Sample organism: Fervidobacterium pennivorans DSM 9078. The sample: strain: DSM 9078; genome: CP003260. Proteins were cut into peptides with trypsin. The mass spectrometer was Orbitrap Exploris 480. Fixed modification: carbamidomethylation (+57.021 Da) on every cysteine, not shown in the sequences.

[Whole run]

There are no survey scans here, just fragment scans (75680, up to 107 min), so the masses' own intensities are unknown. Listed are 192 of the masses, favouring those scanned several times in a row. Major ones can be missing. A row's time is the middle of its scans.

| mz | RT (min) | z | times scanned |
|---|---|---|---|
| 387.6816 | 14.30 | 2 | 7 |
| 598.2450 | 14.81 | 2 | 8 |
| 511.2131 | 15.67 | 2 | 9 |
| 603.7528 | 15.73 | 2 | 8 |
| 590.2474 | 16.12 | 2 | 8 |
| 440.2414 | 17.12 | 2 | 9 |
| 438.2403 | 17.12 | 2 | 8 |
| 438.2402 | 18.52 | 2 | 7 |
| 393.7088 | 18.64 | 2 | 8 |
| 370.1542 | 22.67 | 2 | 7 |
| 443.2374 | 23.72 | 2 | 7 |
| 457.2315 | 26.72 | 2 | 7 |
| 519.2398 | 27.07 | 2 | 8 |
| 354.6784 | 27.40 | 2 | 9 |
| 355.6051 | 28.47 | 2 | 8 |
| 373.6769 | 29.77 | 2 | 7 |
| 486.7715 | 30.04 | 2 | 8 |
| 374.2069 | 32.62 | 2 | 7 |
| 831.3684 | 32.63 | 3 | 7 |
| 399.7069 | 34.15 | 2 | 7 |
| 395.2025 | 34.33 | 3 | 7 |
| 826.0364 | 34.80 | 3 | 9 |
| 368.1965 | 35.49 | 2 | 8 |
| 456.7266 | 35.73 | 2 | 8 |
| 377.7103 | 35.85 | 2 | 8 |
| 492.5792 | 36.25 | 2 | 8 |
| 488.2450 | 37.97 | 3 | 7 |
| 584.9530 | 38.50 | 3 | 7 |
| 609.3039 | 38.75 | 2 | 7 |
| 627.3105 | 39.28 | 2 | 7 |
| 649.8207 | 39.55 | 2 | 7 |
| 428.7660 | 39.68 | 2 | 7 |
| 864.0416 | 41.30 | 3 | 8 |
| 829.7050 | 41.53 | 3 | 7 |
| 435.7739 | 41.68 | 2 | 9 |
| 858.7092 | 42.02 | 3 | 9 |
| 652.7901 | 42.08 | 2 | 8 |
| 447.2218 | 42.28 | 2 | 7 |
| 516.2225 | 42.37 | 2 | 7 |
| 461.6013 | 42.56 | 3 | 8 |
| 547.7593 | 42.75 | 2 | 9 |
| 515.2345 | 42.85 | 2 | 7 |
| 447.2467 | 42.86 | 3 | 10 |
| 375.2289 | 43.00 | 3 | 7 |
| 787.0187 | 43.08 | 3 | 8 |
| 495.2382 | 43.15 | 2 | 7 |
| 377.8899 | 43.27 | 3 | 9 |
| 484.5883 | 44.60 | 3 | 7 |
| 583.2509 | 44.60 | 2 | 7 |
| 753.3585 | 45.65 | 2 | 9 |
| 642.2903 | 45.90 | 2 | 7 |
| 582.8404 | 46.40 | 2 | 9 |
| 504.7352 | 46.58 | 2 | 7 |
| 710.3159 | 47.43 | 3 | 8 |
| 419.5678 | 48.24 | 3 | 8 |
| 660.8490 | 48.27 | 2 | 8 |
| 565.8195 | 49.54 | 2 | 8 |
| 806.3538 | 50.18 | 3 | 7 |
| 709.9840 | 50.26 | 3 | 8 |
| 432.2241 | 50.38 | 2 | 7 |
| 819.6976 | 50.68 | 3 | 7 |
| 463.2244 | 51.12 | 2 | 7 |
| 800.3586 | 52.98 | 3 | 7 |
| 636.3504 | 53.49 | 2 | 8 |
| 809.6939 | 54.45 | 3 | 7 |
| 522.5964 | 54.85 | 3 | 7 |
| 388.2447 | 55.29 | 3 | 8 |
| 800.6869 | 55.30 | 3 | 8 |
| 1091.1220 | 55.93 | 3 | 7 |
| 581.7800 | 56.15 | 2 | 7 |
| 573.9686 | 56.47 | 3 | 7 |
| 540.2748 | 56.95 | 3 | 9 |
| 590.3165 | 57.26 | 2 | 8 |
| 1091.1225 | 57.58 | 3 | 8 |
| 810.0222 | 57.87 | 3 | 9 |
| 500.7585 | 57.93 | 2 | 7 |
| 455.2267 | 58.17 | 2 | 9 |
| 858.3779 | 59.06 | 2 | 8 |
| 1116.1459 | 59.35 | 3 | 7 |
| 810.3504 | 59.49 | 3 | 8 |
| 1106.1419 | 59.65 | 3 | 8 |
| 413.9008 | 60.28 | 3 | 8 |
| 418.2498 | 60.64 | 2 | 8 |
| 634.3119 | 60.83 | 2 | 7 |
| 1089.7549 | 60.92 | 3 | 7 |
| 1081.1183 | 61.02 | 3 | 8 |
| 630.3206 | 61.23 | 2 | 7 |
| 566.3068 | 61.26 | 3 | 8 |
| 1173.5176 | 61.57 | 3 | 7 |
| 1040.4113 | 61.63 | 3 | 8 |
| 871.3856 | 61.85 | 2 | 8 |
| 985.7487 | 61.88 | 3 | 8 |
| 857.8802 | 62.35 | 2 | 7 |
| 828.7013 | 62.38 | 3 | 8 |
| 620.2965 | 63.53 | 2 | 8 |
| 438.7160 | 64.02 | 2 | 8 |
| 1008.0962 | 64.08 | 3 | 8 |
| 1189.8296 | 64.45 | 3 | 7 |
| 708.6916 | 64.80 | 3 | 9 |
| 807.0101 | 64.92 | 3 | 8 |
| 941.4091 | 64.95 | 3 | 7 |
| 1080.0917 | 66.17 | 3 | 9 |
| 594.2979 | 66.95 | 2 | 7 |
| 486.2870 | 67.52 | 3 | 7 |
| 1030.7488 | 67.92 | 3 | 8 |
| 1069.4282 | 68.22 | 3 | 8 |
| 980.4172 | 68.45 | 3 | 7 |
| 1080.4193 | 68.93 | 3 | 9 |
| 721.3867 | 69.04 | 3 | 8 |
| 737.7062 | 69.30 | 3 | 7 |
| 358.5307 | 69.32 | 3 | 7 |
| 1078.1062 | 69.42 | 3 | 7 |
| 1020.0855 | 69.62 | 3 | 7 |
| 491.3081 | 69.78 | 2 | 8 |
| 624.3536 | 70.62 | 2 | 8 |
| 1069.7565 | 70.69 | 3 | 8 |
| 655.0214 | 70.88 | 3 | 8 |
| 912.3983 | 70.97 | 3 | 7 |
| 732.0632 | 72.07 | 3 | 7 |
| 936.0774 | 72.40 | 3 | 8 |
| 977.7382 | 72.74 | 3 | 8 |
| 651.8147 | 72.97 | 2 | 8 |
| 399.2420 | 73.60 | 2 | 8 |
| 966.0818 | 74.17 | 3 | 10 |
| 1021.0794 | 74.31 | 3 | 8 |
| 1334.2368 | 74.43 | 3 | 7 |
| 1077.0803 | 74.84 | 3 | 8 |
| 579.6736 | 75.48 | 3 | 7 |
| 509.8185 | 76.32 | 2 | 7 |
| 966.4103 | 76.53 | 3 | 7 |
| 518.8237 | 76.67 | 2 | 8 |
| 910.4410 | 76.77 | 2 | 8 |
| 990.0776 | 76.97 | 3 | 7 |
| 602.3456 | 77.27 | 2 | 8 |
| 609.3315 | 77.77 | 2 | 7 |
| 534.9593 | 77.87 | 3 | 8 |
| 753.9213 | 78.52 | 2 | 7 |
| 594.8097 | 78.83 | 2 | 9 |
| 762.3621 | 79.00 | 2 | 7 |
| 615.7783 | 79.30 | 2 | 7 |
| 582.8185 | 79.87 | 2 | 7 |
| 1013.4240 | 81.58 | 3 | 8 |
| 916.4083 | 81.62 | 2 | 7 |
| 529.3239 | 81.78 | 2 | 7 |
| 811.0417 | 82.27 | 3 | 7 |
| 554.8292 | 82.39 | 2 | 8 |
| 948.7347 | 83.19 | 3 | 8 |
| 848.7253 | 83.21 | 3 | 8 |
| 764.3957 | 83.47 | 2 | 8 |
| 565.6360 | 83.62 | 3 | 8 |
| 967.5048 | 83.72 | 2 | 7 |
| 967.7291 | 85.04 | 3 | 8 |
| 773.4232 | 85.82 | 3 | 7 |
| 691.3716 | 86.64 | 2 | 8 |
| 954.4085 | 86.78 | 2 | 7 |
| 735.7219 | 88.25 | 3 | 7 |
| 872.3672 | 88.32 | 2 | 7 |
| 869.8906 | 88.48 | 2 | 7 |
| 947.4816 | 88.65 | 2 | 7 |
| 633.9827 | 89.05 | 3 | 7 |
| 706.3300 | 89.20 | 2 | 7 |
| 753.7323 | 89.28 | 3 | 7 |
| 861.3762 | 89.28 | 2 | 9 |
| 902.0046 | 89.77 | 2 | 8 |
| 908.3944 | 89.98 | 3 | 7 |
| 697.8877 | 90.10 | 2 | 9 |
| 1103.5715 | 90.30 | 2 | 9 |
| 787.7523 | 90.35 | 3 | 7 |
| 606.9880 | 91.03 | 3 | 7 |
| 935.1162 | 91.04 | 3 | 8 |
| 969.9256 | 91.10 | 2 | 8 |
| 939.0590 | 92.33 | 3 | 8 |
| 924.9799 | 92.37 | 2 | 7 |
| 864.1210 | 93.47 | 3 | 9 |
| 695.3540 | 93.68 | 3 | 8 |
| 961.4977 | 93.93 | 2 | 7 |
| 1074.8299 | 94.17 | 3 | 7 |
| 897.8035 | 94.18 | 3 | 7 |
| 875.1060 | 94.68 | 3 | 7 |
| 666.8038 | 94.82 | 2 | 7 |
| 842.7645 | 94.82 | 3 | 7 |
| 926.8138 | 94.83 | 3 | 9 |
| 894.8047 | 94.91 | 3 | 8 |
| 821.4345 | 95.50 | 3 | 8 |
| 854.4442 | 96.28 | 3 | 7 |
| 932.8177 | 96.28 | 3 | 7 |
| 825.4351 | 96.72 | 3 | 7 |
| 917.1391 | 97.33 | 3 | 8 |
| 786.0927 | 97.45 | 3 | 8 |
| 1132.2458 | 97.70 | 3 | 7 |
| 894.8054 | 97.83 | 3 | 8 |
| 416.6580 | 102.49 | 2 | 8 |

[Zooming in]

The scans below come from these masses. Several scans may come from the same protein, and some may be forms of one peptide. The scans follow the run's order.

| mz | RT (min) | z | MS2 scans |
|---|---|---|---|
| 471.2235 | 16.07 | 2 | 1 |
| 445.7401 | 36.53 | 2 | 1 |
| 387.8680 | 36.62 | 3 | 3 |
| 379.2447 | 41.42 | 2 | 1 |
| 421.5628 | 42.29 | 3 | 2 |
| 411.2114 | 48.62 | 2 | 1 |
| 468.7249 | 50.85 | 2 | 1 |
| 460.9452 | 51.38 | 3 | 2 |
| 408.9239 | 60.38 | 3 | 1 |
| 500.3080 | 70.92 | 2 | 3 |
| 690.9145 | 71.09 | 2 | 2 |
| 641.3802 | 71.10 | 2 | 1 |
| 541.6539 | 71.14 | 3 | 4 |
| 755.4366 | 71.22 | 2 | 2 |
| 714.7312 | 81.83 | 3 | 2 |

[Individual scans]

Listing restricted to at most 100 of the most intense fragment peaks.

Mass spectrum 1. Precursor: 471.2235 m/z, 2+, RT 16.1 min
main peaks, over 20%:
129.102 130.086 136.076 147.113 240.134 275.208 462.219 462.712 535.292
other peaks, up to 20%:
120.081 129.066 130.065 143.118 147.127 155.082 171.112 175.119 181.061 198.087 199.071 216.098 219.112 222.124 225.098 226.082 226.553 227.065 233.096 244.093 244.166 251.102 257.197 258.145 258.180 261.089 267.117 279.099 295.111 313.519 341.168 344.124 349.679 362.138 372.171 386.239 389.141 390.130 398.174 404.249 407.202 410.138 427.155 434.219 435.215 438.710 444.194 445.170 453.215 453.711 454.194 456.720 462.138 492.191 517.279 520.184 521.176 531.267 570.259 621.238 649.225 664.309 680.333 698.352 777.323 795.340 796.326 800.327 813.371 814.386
Match: QDYMEKK
Match confidence: 99%
Source protein: Amidohydrolase, imidazolonepropionase (Ferpe_0662, H9UB97)
Fragment annotation:
  147.113 y1
  275.208 y2
  404.249 y3
  535.292 y4
  698.352 y5
  349.679 y5^2
  813.371 y6
  407.202 y6^2
  244.093 b2
  795.340 b6
  398.174 b6^2
  129.102 y1-18
  130.086 y1-17
  257.197 y2-18
  258.180 y2-17
  386.239 y3-18
  517.279 y4-18
  680.333 y5-18
  341.168 y5-17^2
  226.082 b2-18
  227.065 b2-17
  389.141 b3-18
  390.130 b3-17
  520.184 b4-18
  521.176 b4-17
  649.225 b5-18
  777.323 b6-18
  216.098 a2
  462.219 prec-18^2
  462.712 prec-17^2
  233.096 internal ME-28
  240.134 internal EK-18
  251.102 internal DY-28
  258.145 internal EK
  261.089 internal ME
  267.117 internal YM-28
  279.099 internal DY
  295.111 internal YM
  410.138 internal DYM
  136.076 imm(Y)

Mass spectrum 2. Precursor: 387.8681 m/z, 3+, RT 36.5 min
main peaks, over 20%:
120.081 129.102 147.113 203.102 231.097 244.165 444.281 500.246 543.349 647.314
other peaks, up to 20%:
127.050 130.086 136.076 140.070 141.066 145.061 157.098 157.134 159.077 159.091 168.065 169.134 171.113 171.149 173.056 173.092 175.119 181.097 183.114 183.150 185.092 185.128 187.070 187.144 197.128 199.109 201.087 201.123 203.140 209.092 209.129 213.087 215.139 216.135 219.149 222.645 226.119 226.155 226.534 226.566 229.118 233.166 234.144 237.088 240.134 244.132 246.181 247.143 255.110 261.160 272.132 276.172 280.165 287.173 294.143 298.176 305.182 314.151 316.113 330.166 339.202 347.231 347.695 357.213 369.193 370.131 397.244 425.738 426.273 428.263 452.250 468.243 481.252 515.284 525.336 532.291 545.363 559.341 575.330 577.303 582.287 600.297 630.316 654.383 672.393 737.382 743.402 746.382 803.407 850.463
Match: DGVFLDRDPK
Match confidence: 99%
Source protein: Amidohydrolase, imidazolonepropionase (Ferpe_0662, H9UB97)
Fragment annotation:
  147.113 y1
  244.165 y2
  515.284 y4
  630.316 y5
  743.402 y6
  173.056 b2
  647.314 b6
  803.407 b7
  129.102 y1-18
  130.086 y1-17
  226.155 y2-18
  145.061 a2
  244.132 a3
  500.246 internal LDRD
  532.291 internal FLDR
  120.081 imm(F)

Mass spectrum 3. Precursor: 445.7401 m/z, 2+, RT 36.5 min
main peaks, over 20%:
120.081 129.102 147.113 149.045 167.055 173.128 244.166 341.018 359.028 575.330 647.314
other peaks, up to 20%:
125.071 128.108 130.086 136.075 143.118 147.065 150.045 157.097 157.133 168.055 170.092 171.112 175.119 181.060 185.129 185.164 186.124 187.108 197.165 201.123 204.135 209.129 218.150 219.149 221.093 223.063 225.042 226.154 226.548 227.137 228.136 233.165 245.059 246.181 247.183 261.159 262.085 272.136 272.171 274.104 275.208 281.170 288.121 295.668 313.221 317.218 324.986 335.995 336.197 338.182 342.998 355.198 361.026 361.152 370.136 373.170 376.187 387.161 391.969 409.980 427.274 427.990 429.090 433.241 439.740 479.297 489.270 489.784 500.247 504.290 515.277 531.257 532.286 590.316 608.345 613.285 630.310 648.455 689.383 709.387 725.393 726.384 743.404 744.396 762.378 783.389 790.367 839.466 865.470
Against scan 2, this peptide measures about 271.12 Da lighter. Recurring here: that scan's y1, y2 and y6. Moved by the same mass: that scan's b6 to 376.187 (b3 here), b7 to 532.286 (b4 here).
Match: FLDRDPK
Match confidence: 99%
Source protein: Amidohydrolase, imidazolonepropionase (Ferpe_0662, H9UB97)
Fragment annotation:
  147.113 y1
  244.166 y2
  743.404 y6
  261.159 b2
  376.187 b3
  532.286 b4
  647.314 b5
  129.102 y1-18
  130.086 y1-17
  226.154 y2-18
  227.137 y2-17
  725.393 y6-18
  726.384 y6-17
  233.165 a2
  504.290 a4
  387.161 internal DRD
  500.247 internal LDRD
  120.081 imm(F)

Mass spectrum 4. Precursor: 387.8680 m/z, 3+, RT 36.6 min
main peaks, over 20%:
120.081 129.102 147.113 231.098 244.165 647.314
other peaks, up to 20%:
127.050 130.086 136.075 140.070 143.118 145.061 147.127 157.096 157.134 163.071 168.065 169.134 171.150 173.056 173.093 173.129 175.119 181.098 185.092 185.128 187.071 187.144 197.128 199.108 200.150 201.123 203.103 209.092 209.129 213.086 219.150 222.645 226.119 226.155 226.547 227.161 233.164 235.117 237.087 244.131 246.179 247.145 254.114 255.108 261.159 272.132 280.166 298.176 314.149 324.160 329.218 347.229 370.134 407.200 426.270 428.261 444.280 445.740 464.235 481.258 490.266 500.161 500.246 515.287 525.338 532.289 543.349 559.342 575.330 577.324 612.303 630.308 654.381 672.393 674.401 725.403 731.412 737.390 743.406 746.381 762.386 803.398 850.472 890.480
The same precursor as scan 2 and at about the same time. Shared peaks include that scan's b2, b6, b7, y1, y2, y4, y5 and y6.
Match: DGVFLDRDPK
Match confidence: 99%
Source protein: Amidohydrolase, imidazolonepropionase (Ferpe_0662, H9UB97)
Fragment annotation:
  147.113 y1
  244.165 y2
  515.287 y4
  630.308 y5
  743.406 y6
  890.480 y7
  445.740 y7^2
  173.056 b2
  647.314 b6
  803.398 b7
  129.102 y1-18
  130.086 y1-17
  226.155 y2-18
  612.303 y5-18
  725.403 y6-18
  254.114 b3-18
  145.061 a2
  244.131 a3
  157.096 internal GV
  185.092 internal DP-28
  213.086 internal DP
  219.150 internal VF-28
  233.164 internal FL-28
  247.145 internal VF
  261.159 internal FL
  500.246 internal LDRD
  532.289 internal FLDR
  120.081 imm(F)

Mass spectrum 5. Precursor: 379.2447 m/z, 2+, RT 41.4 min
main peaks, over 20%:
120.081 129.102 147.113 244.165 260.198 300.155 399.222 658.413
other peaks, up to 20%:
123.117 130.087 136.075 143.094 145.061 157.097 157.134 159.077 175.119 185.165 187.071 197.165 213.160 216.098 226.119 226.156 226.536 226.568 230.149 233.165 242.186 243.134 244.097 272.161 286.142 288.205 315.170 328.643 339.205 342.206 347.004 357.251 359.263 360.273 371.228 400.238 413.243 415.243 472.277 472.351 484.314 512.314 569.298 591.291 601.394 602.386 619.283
Match: VGELVLK
Match confidence: 99%
Source protein: Amidohydrolase, imidazolonepropionase (Ferpe_0662, H9UB97)
Fragment annotation:
  147.113 y1
  260.198 y2
  359.263 y3
  472.351 y4
  601.394 y5
  658.413 y6
  157.097 b2
  286.142 b3
  399.222 b4
  130.087 y1-17
  242.186 y2-18
  129.102 a2
  371.228 a4
  159.077 internal GE-28
  185.165 internal LV-28
  187.071 internal GE
  213.160 internal LV
  243.134 internal EL
  300.155 internal GEL

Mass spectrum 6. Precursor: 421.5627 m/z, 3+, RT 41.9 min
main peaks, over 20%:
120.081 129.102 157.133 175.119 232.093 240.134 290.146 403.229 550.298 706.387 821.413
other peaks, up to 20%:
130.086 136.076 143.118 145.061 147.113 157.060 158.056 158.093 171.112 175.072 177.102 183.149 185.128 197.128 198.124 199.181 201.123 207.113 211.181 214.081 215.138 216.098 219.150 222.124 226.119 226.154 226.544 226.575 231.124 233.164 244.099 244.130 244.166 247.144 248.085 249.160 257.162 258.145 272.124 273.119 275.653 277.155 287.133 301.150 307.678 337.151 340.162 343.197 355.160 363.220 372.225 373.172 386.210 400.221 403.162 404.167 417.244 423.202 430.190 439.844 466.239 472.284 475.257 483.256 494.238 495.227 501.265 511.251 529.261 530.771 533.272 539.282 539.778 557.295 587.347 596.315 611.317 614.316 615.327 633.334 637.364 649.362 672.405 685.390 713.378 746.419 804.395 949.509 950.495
Match: ALEKDGVFLDR
Match confidence: 50%
Competing matches: AIEKDGVFLDR (confidence 50%)
The sequence fits with Ile and with Leu.
Source protein: Amidohydrolase, imidazolonepropionase (Ferpe_0662, H9UB97)
Fragment annotation (best match):
  175.119 y1
  290.146 y2
  403.229 y3
  550.298 y4
  275.653 y4^2
  649.362 y5
  706.387 y6
  821.413 y7
  949.509 y8
  475.257 y8^2
  539.778 y9^2
  596.315 y10^2
  185.128 b2
  557.295 b5
  614.316 b6
  713.378 b7
  158.093 y1-17
  273.119 y2-17
  533.272 y4-17
  804.395 y7-17
  530.771 y9-18^2
  539.282 b5-18
  157.133 a2
  685.390 a7
  219.150 internal VF-28
  240.134 internal EK-18
  244.130 internal KD
  247.144 internal VF
  258.145 internal EK
  272.124 internal DGV
  301.150 internal KDG
  355.160 internal EKD-18
  373.172 internal EKD
  400.221 internal KDGV
  430.190 internal EKDG
  120.081 imm(F)

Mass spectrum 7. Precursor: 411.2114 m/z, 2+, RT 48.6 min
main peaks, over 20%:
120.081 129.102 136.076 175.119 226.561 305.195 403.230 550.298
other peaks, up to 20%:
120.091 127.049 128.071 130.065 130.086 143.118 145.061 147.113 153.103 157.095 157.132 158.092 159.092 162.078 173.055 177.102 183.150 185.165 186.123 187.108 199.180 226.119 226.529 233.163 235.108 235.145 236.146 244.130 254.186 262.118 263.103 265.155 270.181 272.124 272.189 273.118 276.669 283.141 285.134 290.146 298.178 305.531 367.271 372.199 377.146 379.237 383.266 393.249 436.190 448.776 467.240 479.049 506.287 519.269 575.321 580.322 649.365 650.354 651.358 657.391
Against scan 4, this peptide measures about 340.17 Da lighter. The peaks in common include that scan's b2. Shifted by that mass: scan 4's y4 to 175.119 (y1 here), y6 to 403.230 (y3 here), y7 to 550.298 (y4 here).
Match: DGVFLDR
Match confidence: 98%
Source protein: Amidohydrolase, imidazolonepropionase (Ferpe_0662, H9UB97)
Fragment annotation:
  175.119 y1
  290.146 y2
  403.230 y3
  550.298 y4
  649.365 y5
  173.055 b2
  272.124 b3
  158.092 y1-17
  273.118 y2-17
  145.061 a2
  244.130 a3
  120.081 imm(F)

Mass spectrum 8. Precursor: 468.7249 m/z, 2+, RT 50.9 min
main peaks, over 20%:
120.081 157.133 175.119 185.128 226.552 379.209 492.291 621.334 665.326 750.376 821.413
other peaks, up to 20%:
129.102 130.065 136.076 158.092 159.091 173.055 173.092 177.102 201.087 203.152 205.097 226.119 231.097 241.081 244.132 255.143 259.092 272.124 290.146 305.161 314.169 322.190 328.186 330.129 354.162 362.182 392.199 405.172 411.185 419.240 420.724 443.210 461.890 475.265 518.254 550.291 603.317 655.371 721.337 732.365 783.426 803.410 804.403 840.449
Compared with scan 7, the neutral mass is about 115.03 Da heavier. The peaks in common include scan 7's b2 and b3. Moved by the same mass: that scan's y1 to 290.146 (y2 here), y2 to 405.172 (y3 here), y3 to 518.254 (y4 here), y4 to 665.326 (y5 here).
Match: DGVFLDRD
Match confidence: 99%
Source protein: Amidohydrolase, imidazolonepropionase (Ferpe_0662, H9UB97)
Fragment annotation:
  290.146 y2
  405.172 y3
  518.254 y4
  665.326 y5
  821.413 y7
  173.055 b2
  272.124 b3
  803.410 b7
  244.132 a3
  120.081 imm(F)

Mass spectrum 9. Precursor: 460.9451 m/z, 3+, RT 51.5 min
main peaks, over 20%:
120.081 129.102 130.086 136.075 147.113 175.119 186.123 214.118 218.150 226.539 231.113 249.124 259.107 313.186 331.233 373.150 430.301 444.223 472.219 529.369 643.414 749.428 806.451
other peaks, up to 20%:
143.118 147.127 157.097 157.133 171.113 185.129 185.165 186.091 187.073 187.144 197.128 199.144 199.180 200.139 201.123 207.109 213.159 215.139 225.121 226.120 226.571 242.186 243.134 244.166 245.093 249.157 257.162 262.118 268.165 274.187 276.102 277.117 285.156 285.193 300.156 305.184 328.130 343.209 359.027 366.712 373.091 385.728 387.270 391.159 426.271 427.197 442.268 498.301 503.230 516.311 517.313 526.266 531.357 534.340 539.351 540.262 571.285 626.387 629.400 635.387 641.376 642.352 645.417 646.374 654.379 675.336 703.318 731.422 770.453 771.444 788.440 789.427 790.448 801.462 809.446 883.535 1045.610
Relative to scan 5, this peptide measures about 623.34 Da heavier. Recurring here: scan 5's b2. Shifted by that mass: that scan's y1 to 770.453 (y7 here), y2 to 883.535 (y8 here).
Match: VGELVLKGEIPAR
Match confidence: 65%
Source protein: Amidohydrolase, imidazolonepropionase (Ferpe_0662, H9UB97), if the peptide is right
Fragment annotation:
  175.119 y1
  343.209 y3
  642.352 y6
  770.453 y7
  385.728 y7^2
  883.535 y8
  442.268 y8^2
  641.376 y12^2
  157.097 b2
  498.301 b5
  539.351 y10-18^2
  129.102 a2

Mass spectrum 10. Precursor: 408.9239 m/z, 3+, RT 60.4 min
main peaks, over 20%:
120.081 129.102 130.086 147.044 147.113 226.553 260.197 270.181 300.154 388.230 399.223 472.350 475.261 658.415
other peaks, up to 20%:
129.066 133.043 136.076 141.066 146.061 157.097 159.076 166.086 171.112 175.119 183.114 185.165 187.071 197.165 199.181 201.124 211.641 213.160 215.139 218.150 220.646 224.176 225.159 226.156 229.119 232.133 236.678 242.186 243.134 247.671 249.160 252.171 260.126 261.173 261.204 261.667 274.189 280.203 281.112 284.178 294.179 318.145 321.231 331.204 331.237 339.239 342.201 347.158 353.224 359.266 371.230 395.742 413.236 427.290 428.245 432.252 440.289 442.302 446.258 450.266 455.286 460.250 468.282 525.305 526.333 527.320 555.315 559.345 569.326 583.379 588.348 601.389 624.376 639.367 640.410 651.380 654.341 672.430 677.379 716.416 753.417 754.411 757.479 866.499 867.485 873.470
Against scan 5, the neutral mass is about 467.28 Da heavier. Shared peaks include scan 5's y1, y2, y3, y4, y5 and y6. Shifted by that mass: scan 5's b2 to 624.376 (b6 here), b3 to 753.417 (b7 here), b4 to 866.499 (b8 here).
Match: PKLEVGELVLK
Match confidence: 99%
Source protein: Amidohydrolase, imidazolonepropionase (Ferpe_0662, H9UB97)
Fragment annotation:
  147.113 y1
  260.197 y2
  359.266 y3
  472.350 y4
  236.678 y4^2
  601.389 y5
  658.415 y6
  757.479 y7
  226.156 b2
  339.239 b3
  468.282 b4
  284.178 b5^2
  624.376 b6
  753.417 b7
  866.499 b8
  129.102 y1-18
  130.086 y1-17
  242.186 y2-18
  583.379 y5-18
  640.410 y6-18
  321.231 b3-18
  450.266 b4-18
  440.289 a4
  300.154 internal GEL
  342.201 internal LEV
  371.230 internal KLE
  399.223 internal LEVG
  455.286 internal ELVL

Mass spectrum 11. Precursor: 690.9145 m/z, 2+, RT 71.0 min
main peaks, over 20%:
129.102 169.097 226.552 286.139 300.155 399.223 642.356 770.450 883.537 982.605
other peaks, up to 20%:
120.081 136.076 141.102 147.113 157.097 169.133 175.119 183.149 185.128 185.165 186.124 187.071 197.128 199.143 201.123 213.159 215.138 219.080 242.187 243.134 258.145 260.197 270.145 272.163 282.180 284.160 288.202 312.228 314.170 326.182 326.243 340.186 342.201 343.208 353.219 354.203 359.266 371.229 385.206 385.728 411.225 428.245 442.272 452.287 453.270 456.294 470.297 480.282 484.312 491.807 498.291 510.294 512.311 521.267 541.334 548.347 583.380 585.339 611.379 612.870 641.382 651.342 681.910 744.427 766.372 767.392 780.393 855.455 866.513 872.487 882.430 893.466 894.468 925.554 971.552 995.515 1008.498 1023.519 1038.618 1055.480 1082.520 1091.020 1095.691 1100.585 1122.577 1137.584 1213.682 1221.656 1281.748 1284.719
Compared with scan 5, this peptide measures about 623.34 Da heavier. The peaks in common include scan 5's b2, b3 and b4. Shifted by that mass: scan 5's y1 to 770.450 (y7 here), y2 to 883.537 (y8 here), y3 to 982.605 (y9 here), y4 to 1095.691 (y10 here), y6 to 1281.748 (y12 here).
Match: VGELVLKGEIPAR
Match confidence: 99%
Source protein: Amidohydrolase, imidazolonepropionase (Ferpe_0662, H9UB97)
Fragment annotation:
  175.119 y1
  343.208 y3
  456.294 y4
  585.339 y5
  642.356 y6
  770.450 y7
  385.728 y7^2
  883.537 y8
  442.272 y8^2
  982.605 y9
  491.807 y9^2
  1095.691 y10
  548.347 y10^2
  612.870 y11^2
  1281.748 y12
  641.382 y12^2
  157.097 b2
  286.139 b3
  399.223 b4
  498.291 b5
  611.379 b6
  1038.618 b10
  326.182 y3-17
  866.513 y8-17
  480.282 b5-18
  129.102 a2
  258.145 a3
  371.229 a4
  470.297 a5
  583.380 a6
  681.910 prec-18^2
  141.102 internal PA-28
  169.097 internal PA
  185.165 internal LV-28
  186.124 internal KG
  187.071 internal GE
  213.159 internal LV
  215.138 internal EL-28
  242.187 internal LK
  243.134 internal EL
  282.180 internal IPA
  300.155 internal GEL
  326.243 internal LVL
  340.186 internal EIP
  342.201 internal ELV
  411.225 internal EIPA

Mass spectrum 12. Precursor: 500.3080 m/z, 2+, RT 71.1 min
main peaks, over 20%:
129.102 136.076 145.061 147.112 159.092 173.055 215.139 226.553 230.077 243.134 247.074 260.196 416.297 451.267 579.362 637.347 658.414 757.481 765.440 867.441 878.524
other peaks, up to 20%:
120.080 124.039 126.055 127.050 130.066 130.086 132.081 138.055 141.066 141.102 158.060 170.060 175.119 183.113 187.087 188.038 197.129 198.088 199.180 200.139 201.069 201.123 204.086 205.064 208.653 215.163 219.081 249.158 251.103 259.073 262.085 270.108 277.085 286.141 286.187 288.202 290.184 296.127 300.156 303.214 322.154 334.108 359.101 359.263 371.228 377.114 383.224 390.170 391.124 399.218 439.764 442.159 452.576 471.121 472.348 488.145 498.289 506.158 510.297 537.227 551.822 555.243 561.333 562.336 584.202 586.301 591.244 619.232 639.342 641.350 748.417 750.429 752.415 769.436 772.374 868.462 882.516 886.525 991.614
Against scan 10, the neutral mass is about 225.15 Da lighter. Shared peaks include that scan's y1, y2, y3, y4, y6 and y7. Shifted by that mass: that scan's b4 to 243.134 (b2 here), b6 to 399.218 (b4 here), b8 to 641.350 (b6 here).
Match: LEVGELVLK
Match confidence: 99%
Source protein: Amidohydrolase, imidazolonepropionase (Ferpe_0662, H9UB97)
Fragment annotation:
  147.112 y1
  260.196 y2
  359.263 y3
  472.348 y4
  658.414 y6
  757.481 y7
  886.525 y8
  243.134 b2
  399.218 b4
  641.350 b6
  129.102 y1-18
  130.086 y1-17
  215.139 a2
  371.228 a4
Looks chimeric with: DGGM(ox)EIIWYLRK (3+), giving b2 173.055, b3 230.077, y2 303.214, b4 377.114, y3 416.297, b5 506.158, y4 579.362, y5 765.440, y6 878.524, y7 991.614

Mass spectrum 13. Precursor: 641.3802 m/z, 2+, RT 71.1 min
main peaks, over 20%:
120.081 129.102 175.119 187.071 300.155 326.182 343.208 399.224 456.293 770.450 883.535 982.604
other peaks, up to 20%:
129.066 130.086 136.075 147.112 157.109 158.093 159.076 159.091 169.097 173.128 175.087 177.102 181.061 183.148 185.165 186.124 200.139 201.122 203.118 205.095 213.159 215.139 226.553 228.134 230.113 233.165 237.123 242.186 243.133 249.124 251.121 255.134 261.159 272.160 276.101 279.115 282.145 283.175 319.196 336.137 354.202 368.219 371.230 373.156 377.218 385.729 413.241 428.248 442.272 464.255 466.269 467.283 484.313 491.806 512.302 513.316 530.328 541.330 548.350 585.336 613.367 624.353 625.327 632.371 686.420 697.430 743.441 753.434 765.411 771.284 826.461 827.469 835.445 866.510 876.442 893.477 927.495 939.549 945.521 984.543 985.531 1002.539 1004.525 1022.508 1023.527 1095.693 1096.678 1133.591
Relative to scan 11, the neutral mass is about 99.07 Da lighter. Recurring here: scan 11's y7, y7^2, y8, y8^2, y9, y9^2, y10 and y10^2. Moved by the same mass: that scan's b3 to 187.071 (b2 here), b4 to 300.155 (b3 here), b5 to 399.224 (b4 here), b6 to 512.302 (b5 here), b10 to 939.549 (b9 here).
Match: GELVLKGEIPAR
Match confidence: 99%
Source protein: Amidohydrolase, imidazolonepropionase (Ferpe_0662, H9UB97)
Fragment annotation:
  175.119 y1
  343.208 y3
  456.293 y4
  585.336 y5
  770.450 y7
  385.729 y7^2
  883.535 y8
  442.272 y8^2
  982.604 y9
  491.806 y9^2
  1095.693 y10
  548.350 y10^2
  187.071 b2
  300.155 b3
  399.224 b4
  512.302 b5
  697.430 b7
  826.461 b8
  939.549 b9
  157.109 y1-18
  158.093 y1-17
  326.182 y3-17
  625.327 y6-17
  377.218 y7-17^2
  866.510 y8-17
  282.145 b3-18
  159.076 a2
  272.160 a3
  371.230 a4
  484.313 a5
  632.371 prec-18^2
  169.097 internal PA
  185.165 internal LV-28
  186.124 internal KG
  213.159 internal LV
  215.139 internal EL-28
  242.186 internal LK
  243.133 internal EL
  428.248 internal LKGE

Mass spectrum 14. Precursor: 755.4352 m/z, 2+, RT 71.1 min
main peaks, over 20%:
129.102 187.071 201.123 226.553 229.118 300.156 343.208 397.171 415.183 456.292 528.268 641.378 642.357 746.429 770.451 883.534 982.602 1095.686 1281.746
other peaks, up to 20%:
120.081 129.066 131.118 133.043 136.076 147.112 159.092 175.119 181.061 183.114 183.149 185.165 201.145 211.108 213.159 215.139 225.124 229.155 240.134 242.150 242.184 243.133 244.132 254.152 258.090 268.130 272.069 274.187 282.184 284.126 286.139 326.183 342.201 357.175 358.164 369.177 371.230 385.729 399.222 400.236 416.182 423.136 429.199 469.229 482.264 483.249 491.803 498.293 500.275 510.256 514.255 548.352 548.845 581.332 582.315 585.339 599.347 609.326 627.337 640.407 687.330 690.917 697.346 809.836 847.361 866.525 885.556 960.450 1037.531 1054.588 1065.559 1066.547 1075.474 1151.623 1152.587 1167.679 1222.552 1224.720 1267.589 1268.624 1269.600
Compared with scan 11, this peptide measures about 129.04 Da heavier. The peaks in common include that scan's y7^2, y8, y9, y9^2, y10, y10^2, y12 and y12^2. Shifted by that mass: that scan's b2 to 286.139 (b3 here), b3 to 415.183 (b4 here), b4 to 528.268 (b5 here), b5 to 627.337 (b6 here).
Match: EVGELVLKGEIPAR
Match confidence: 99%
Source protein: Amidohydrolase, imidazolonepropionase (Ferpe_0662, H9UB97)
Fragment annotation:
  175.119 y1
  343.208 y3
  456.292 y4
  585.339 y5
  642.357 y6
  770.451 y7
  385.729 y7^2
  883.534 y8
  982.602 y9
  491.803 y9^2
  1095.686 y10
  548.352 y10^2
  1224.720 y11
  1281.746 y12
  641.378 y12^2
  690.917 y13^2
  229.118 b2
  286.139 b3
  415.183 b4
  528.268 b5
  627.337 b6
  1054.588 b10
  326.183 y3-17
  211.108 b2-18
  268.130 b3-18
  397.171 b4-18
  510.256 b5-18
  609.326 b6-18
  201.123 a2
  500.275 a5
  746.429 prec-18^2
  185.165 internal LV-28
  187.071 internal GE
  213.159 internal LV
  215.139 internal EL-28
  225.124 internal EL-18
  242.184 internal LK
  243.133 internal EL
  282.184 internal IPA
  300.156 internal GEL
  342.201 internal ELV
  399.222 internal VGEL

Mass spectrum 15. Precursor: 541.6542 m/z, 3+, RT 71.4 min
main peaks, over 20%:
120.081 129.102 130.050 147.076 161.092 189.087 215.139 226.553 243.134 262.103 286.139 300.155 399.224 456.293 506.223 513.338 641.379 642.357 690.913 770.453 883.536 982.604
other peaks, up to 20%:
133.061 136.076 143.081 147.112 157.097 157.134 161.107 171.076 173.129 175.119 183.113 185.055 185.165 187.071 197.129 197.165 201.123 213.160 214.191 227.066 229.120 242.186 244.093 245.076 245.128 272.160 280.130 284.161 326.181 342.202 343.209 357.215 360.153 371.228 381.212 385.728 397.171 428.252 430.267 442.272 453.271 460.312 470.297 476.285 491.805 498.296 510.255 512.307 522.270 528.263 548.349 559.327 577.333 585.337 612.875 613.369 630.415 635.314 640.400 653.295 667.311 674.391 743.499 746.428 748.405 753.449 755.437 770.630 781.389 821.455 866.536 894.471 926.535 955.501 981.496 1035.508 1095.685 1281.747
Compared with scan 14, this peptide measures about 113.08 Da heavier. Shared peaks include scan 14's y8, y9, y9^2, y10, y10^2, y12, y12^2 and y13^2. Moved by the same mass: that scan's b2 to 342.202 (b3 here), b3 to 399.224 (b4 here), b4 to 528.263 (b5 here).
Match: LEVGELVLKGEIPAR
Match confidence: 99%
Source protein: Amidohydrolase, imidazolonepropionase (Ferpe_0662, H9UB97)
Fragment annotation:
  175.119 y1
  343.209 y3
  456.293 y4
  585.337 y5
  642.357 y6
  770.453 y7
  385.728 y7^2
  883.536 y8
  442.272 y8^2
  982.604 y9
  491.805 y9^2
  1095.685 y10
  548.349 y10^2
  612.875 y11^2
  1281.747 y12
  641.379 y12^2
  690.913 y13^2
  755.437 y14^2
  243.134 b2
  342.202 b3
  399.224 b4
  528.263 b5
  326.181 y3-17
  746.428 y14-18^2
  381.212 b4-18
  510.255 b5-18
  215.139 a2
  371.228 a4
  129.102 internal VG-28
  157.097 internal VG
  185.165 internal LV-28
  187.071 internal GE
  201.123 internal EV-28
  213.160 internal LV
  214.191 internal LK-28
  229.120 internal EV
  242.186 internal LK
  286.139 internal EVG
  300.155 internal GEL
  428.252 internal LKGE

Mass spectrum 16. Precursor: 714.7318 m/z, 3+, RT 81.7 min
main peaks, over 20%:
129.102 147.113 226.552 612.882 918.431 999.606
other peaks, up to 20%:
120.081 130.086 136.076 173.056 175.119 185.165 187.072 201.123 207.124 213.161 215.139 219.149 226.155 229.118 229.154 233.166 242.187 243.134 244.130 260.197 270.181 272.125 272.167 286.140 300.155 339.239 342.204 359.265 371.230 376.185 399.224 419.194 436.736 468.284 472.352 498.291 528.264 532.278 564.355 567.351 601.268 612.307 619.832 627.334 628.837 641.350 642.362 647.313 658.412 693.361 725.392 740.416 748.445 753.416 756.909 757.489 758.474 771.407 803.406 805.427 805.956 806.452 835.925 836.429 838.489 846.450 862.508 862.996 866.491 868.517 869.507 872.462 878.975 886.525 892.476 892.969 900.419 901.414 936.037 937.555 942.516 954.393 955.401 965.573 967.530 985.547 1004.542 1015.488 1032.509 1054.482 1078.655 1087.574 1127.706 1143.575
Compared with scan 10, the neutral mass is about 917.42 Da heavier. The peaks in common include scan 10's y1, y2, y3, y4, y6 and y7. Moved by the same mass: scan 10's b2 to 1143.575 (b10 here).
Match: DGVFLDRDPKLEVGELVLK
Match confidence: 99%
Source protein: Amidohydrolase, imidazolonepropionase (Ferpe_0662, H9UB97)
Fragment annotation:
  147.113 y1
  260.197 y2
  359.265 y3
  472.352 y4
  658.412 y6
  757.489 y7
  886.525 y8
  999.606 y9
  1127.706 y10
  564.355 y10^2
  612.882 y11^2
  748.445 y13^2
  805.956 y14^2
  862.508 y15^2
  936.037 y16^2
  173.056 b2
  272.125 b3
  419.194 b4
  532.278 b5
  647.313 b6
  803.406 b7
  918.431 b8
  1015.488 b9
  1143.575 b10
  628.837 b11^2
  693.361 b12^2
  771.407 b14^2
  835.925 b15^2
  892.476 b16^2
  129.102 y1-18
  130.086 y1-17
  242.187 y2-18
  868.517 y8-18
  869.507 y8-17
  900.419 b8-18
  901.414 b8-17
  619.832 b11-18^2
  244.130 a3
  185.165 internal LV-28
  187.072 internal GE
  201.123 internal LD-28
  213.161 internal LV
  215.139 internal LE-28
  226.155 internal PK
  229.118 internal LD
  243.134 internal LE
  286.140 internal EVG
  300.155 internal GEL
  339.239 internal PKL
  342.204 internal LEV
  371.230 internal KLE
  376.185 internal FLD
  399.224 internal LEVG
  468.284 internal PKLE
  567.351 internal PKLEV
  120.081 imm(F)
  806.452 y14^2 M+1
  836.429 b15^2 M+1

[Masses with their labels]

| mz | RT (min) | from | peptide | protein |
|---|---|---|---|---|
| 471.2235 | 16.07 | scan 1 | QDYMEKK | Amidohydrolase, imidazolonepropionase (H9UB97) |
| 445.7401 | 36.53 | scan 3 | FLDRDPK | Amidohydrolase, imidazolonepropionase (H9UB97) |
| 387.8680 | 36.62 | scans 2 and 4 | DGVFLDRDPK | Amidohydrolase, imidazolonepropionase (H9UB97) |
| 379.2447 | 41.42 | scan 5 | VGELVLK | Amidohydrolase, imidazolonepropionase (H9UB97) |
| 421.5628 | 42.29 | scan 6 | ALEKDGVFLDR (I or L uncertain) | Amidohydrolase, imidazolonepropionase (H9UB97) |
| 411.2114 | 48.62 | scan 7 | DGVFLDR | Amidohydrolase, imidazolonepropionase (H9UB97) |
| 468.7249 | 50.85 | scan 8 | DGVFLDRD | Amidohydrolase, imidazolonepropionase (H9UB97) |
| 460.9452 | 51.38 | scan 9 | VGELVLKGEIPAR (uncertain) | Amidohydrolase, imidazolonepropionase (H9UB97), if the peptide is right |
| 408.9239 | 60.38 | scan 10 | PKLEVGELVLK | Amidohydrolase, imidazolonepropionase (H9UB97) |
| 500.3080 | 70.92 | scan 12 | LEVGELVLK | Amidohydrolase, imidazolonepropionase (H9UB97) |
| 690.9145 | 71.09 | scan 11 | VGELVLKGEIPAR | Amidohydrolase, imidazolonepropionase (H9UB97) |
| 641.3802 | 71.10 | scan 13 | GELVLKGEIPAR | Amidohydrolase, imidazolonepropionase (H9UB97) |
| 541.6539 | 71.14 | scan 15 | LEVGELVLKGEIPAR | Amidohydrolase, imidazolonepropionase (H9UB97) |
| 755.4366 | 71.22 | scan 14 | EVGELVLKGEIPAR | Amidohydrolase, imidazolonepropionase (H9UB97) |
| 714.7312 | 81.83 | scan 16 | DGVFLDRDPKLEVGELVLK | Amidohydrolase, imidazolonepropionase (H9UB97) |

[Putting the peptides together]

- Scans 1, 2, 3, 4, 5, 6, 7, 8, 10, 11, 12, 13, 14, 15 and 16: 14 peptides of Amidohydrolase, imidazolonepropionase (Ferpe_0662, H9UB97). These scans cover residues 184-190 and 193-221 of its 386 residues. Scan 9 may belong here too.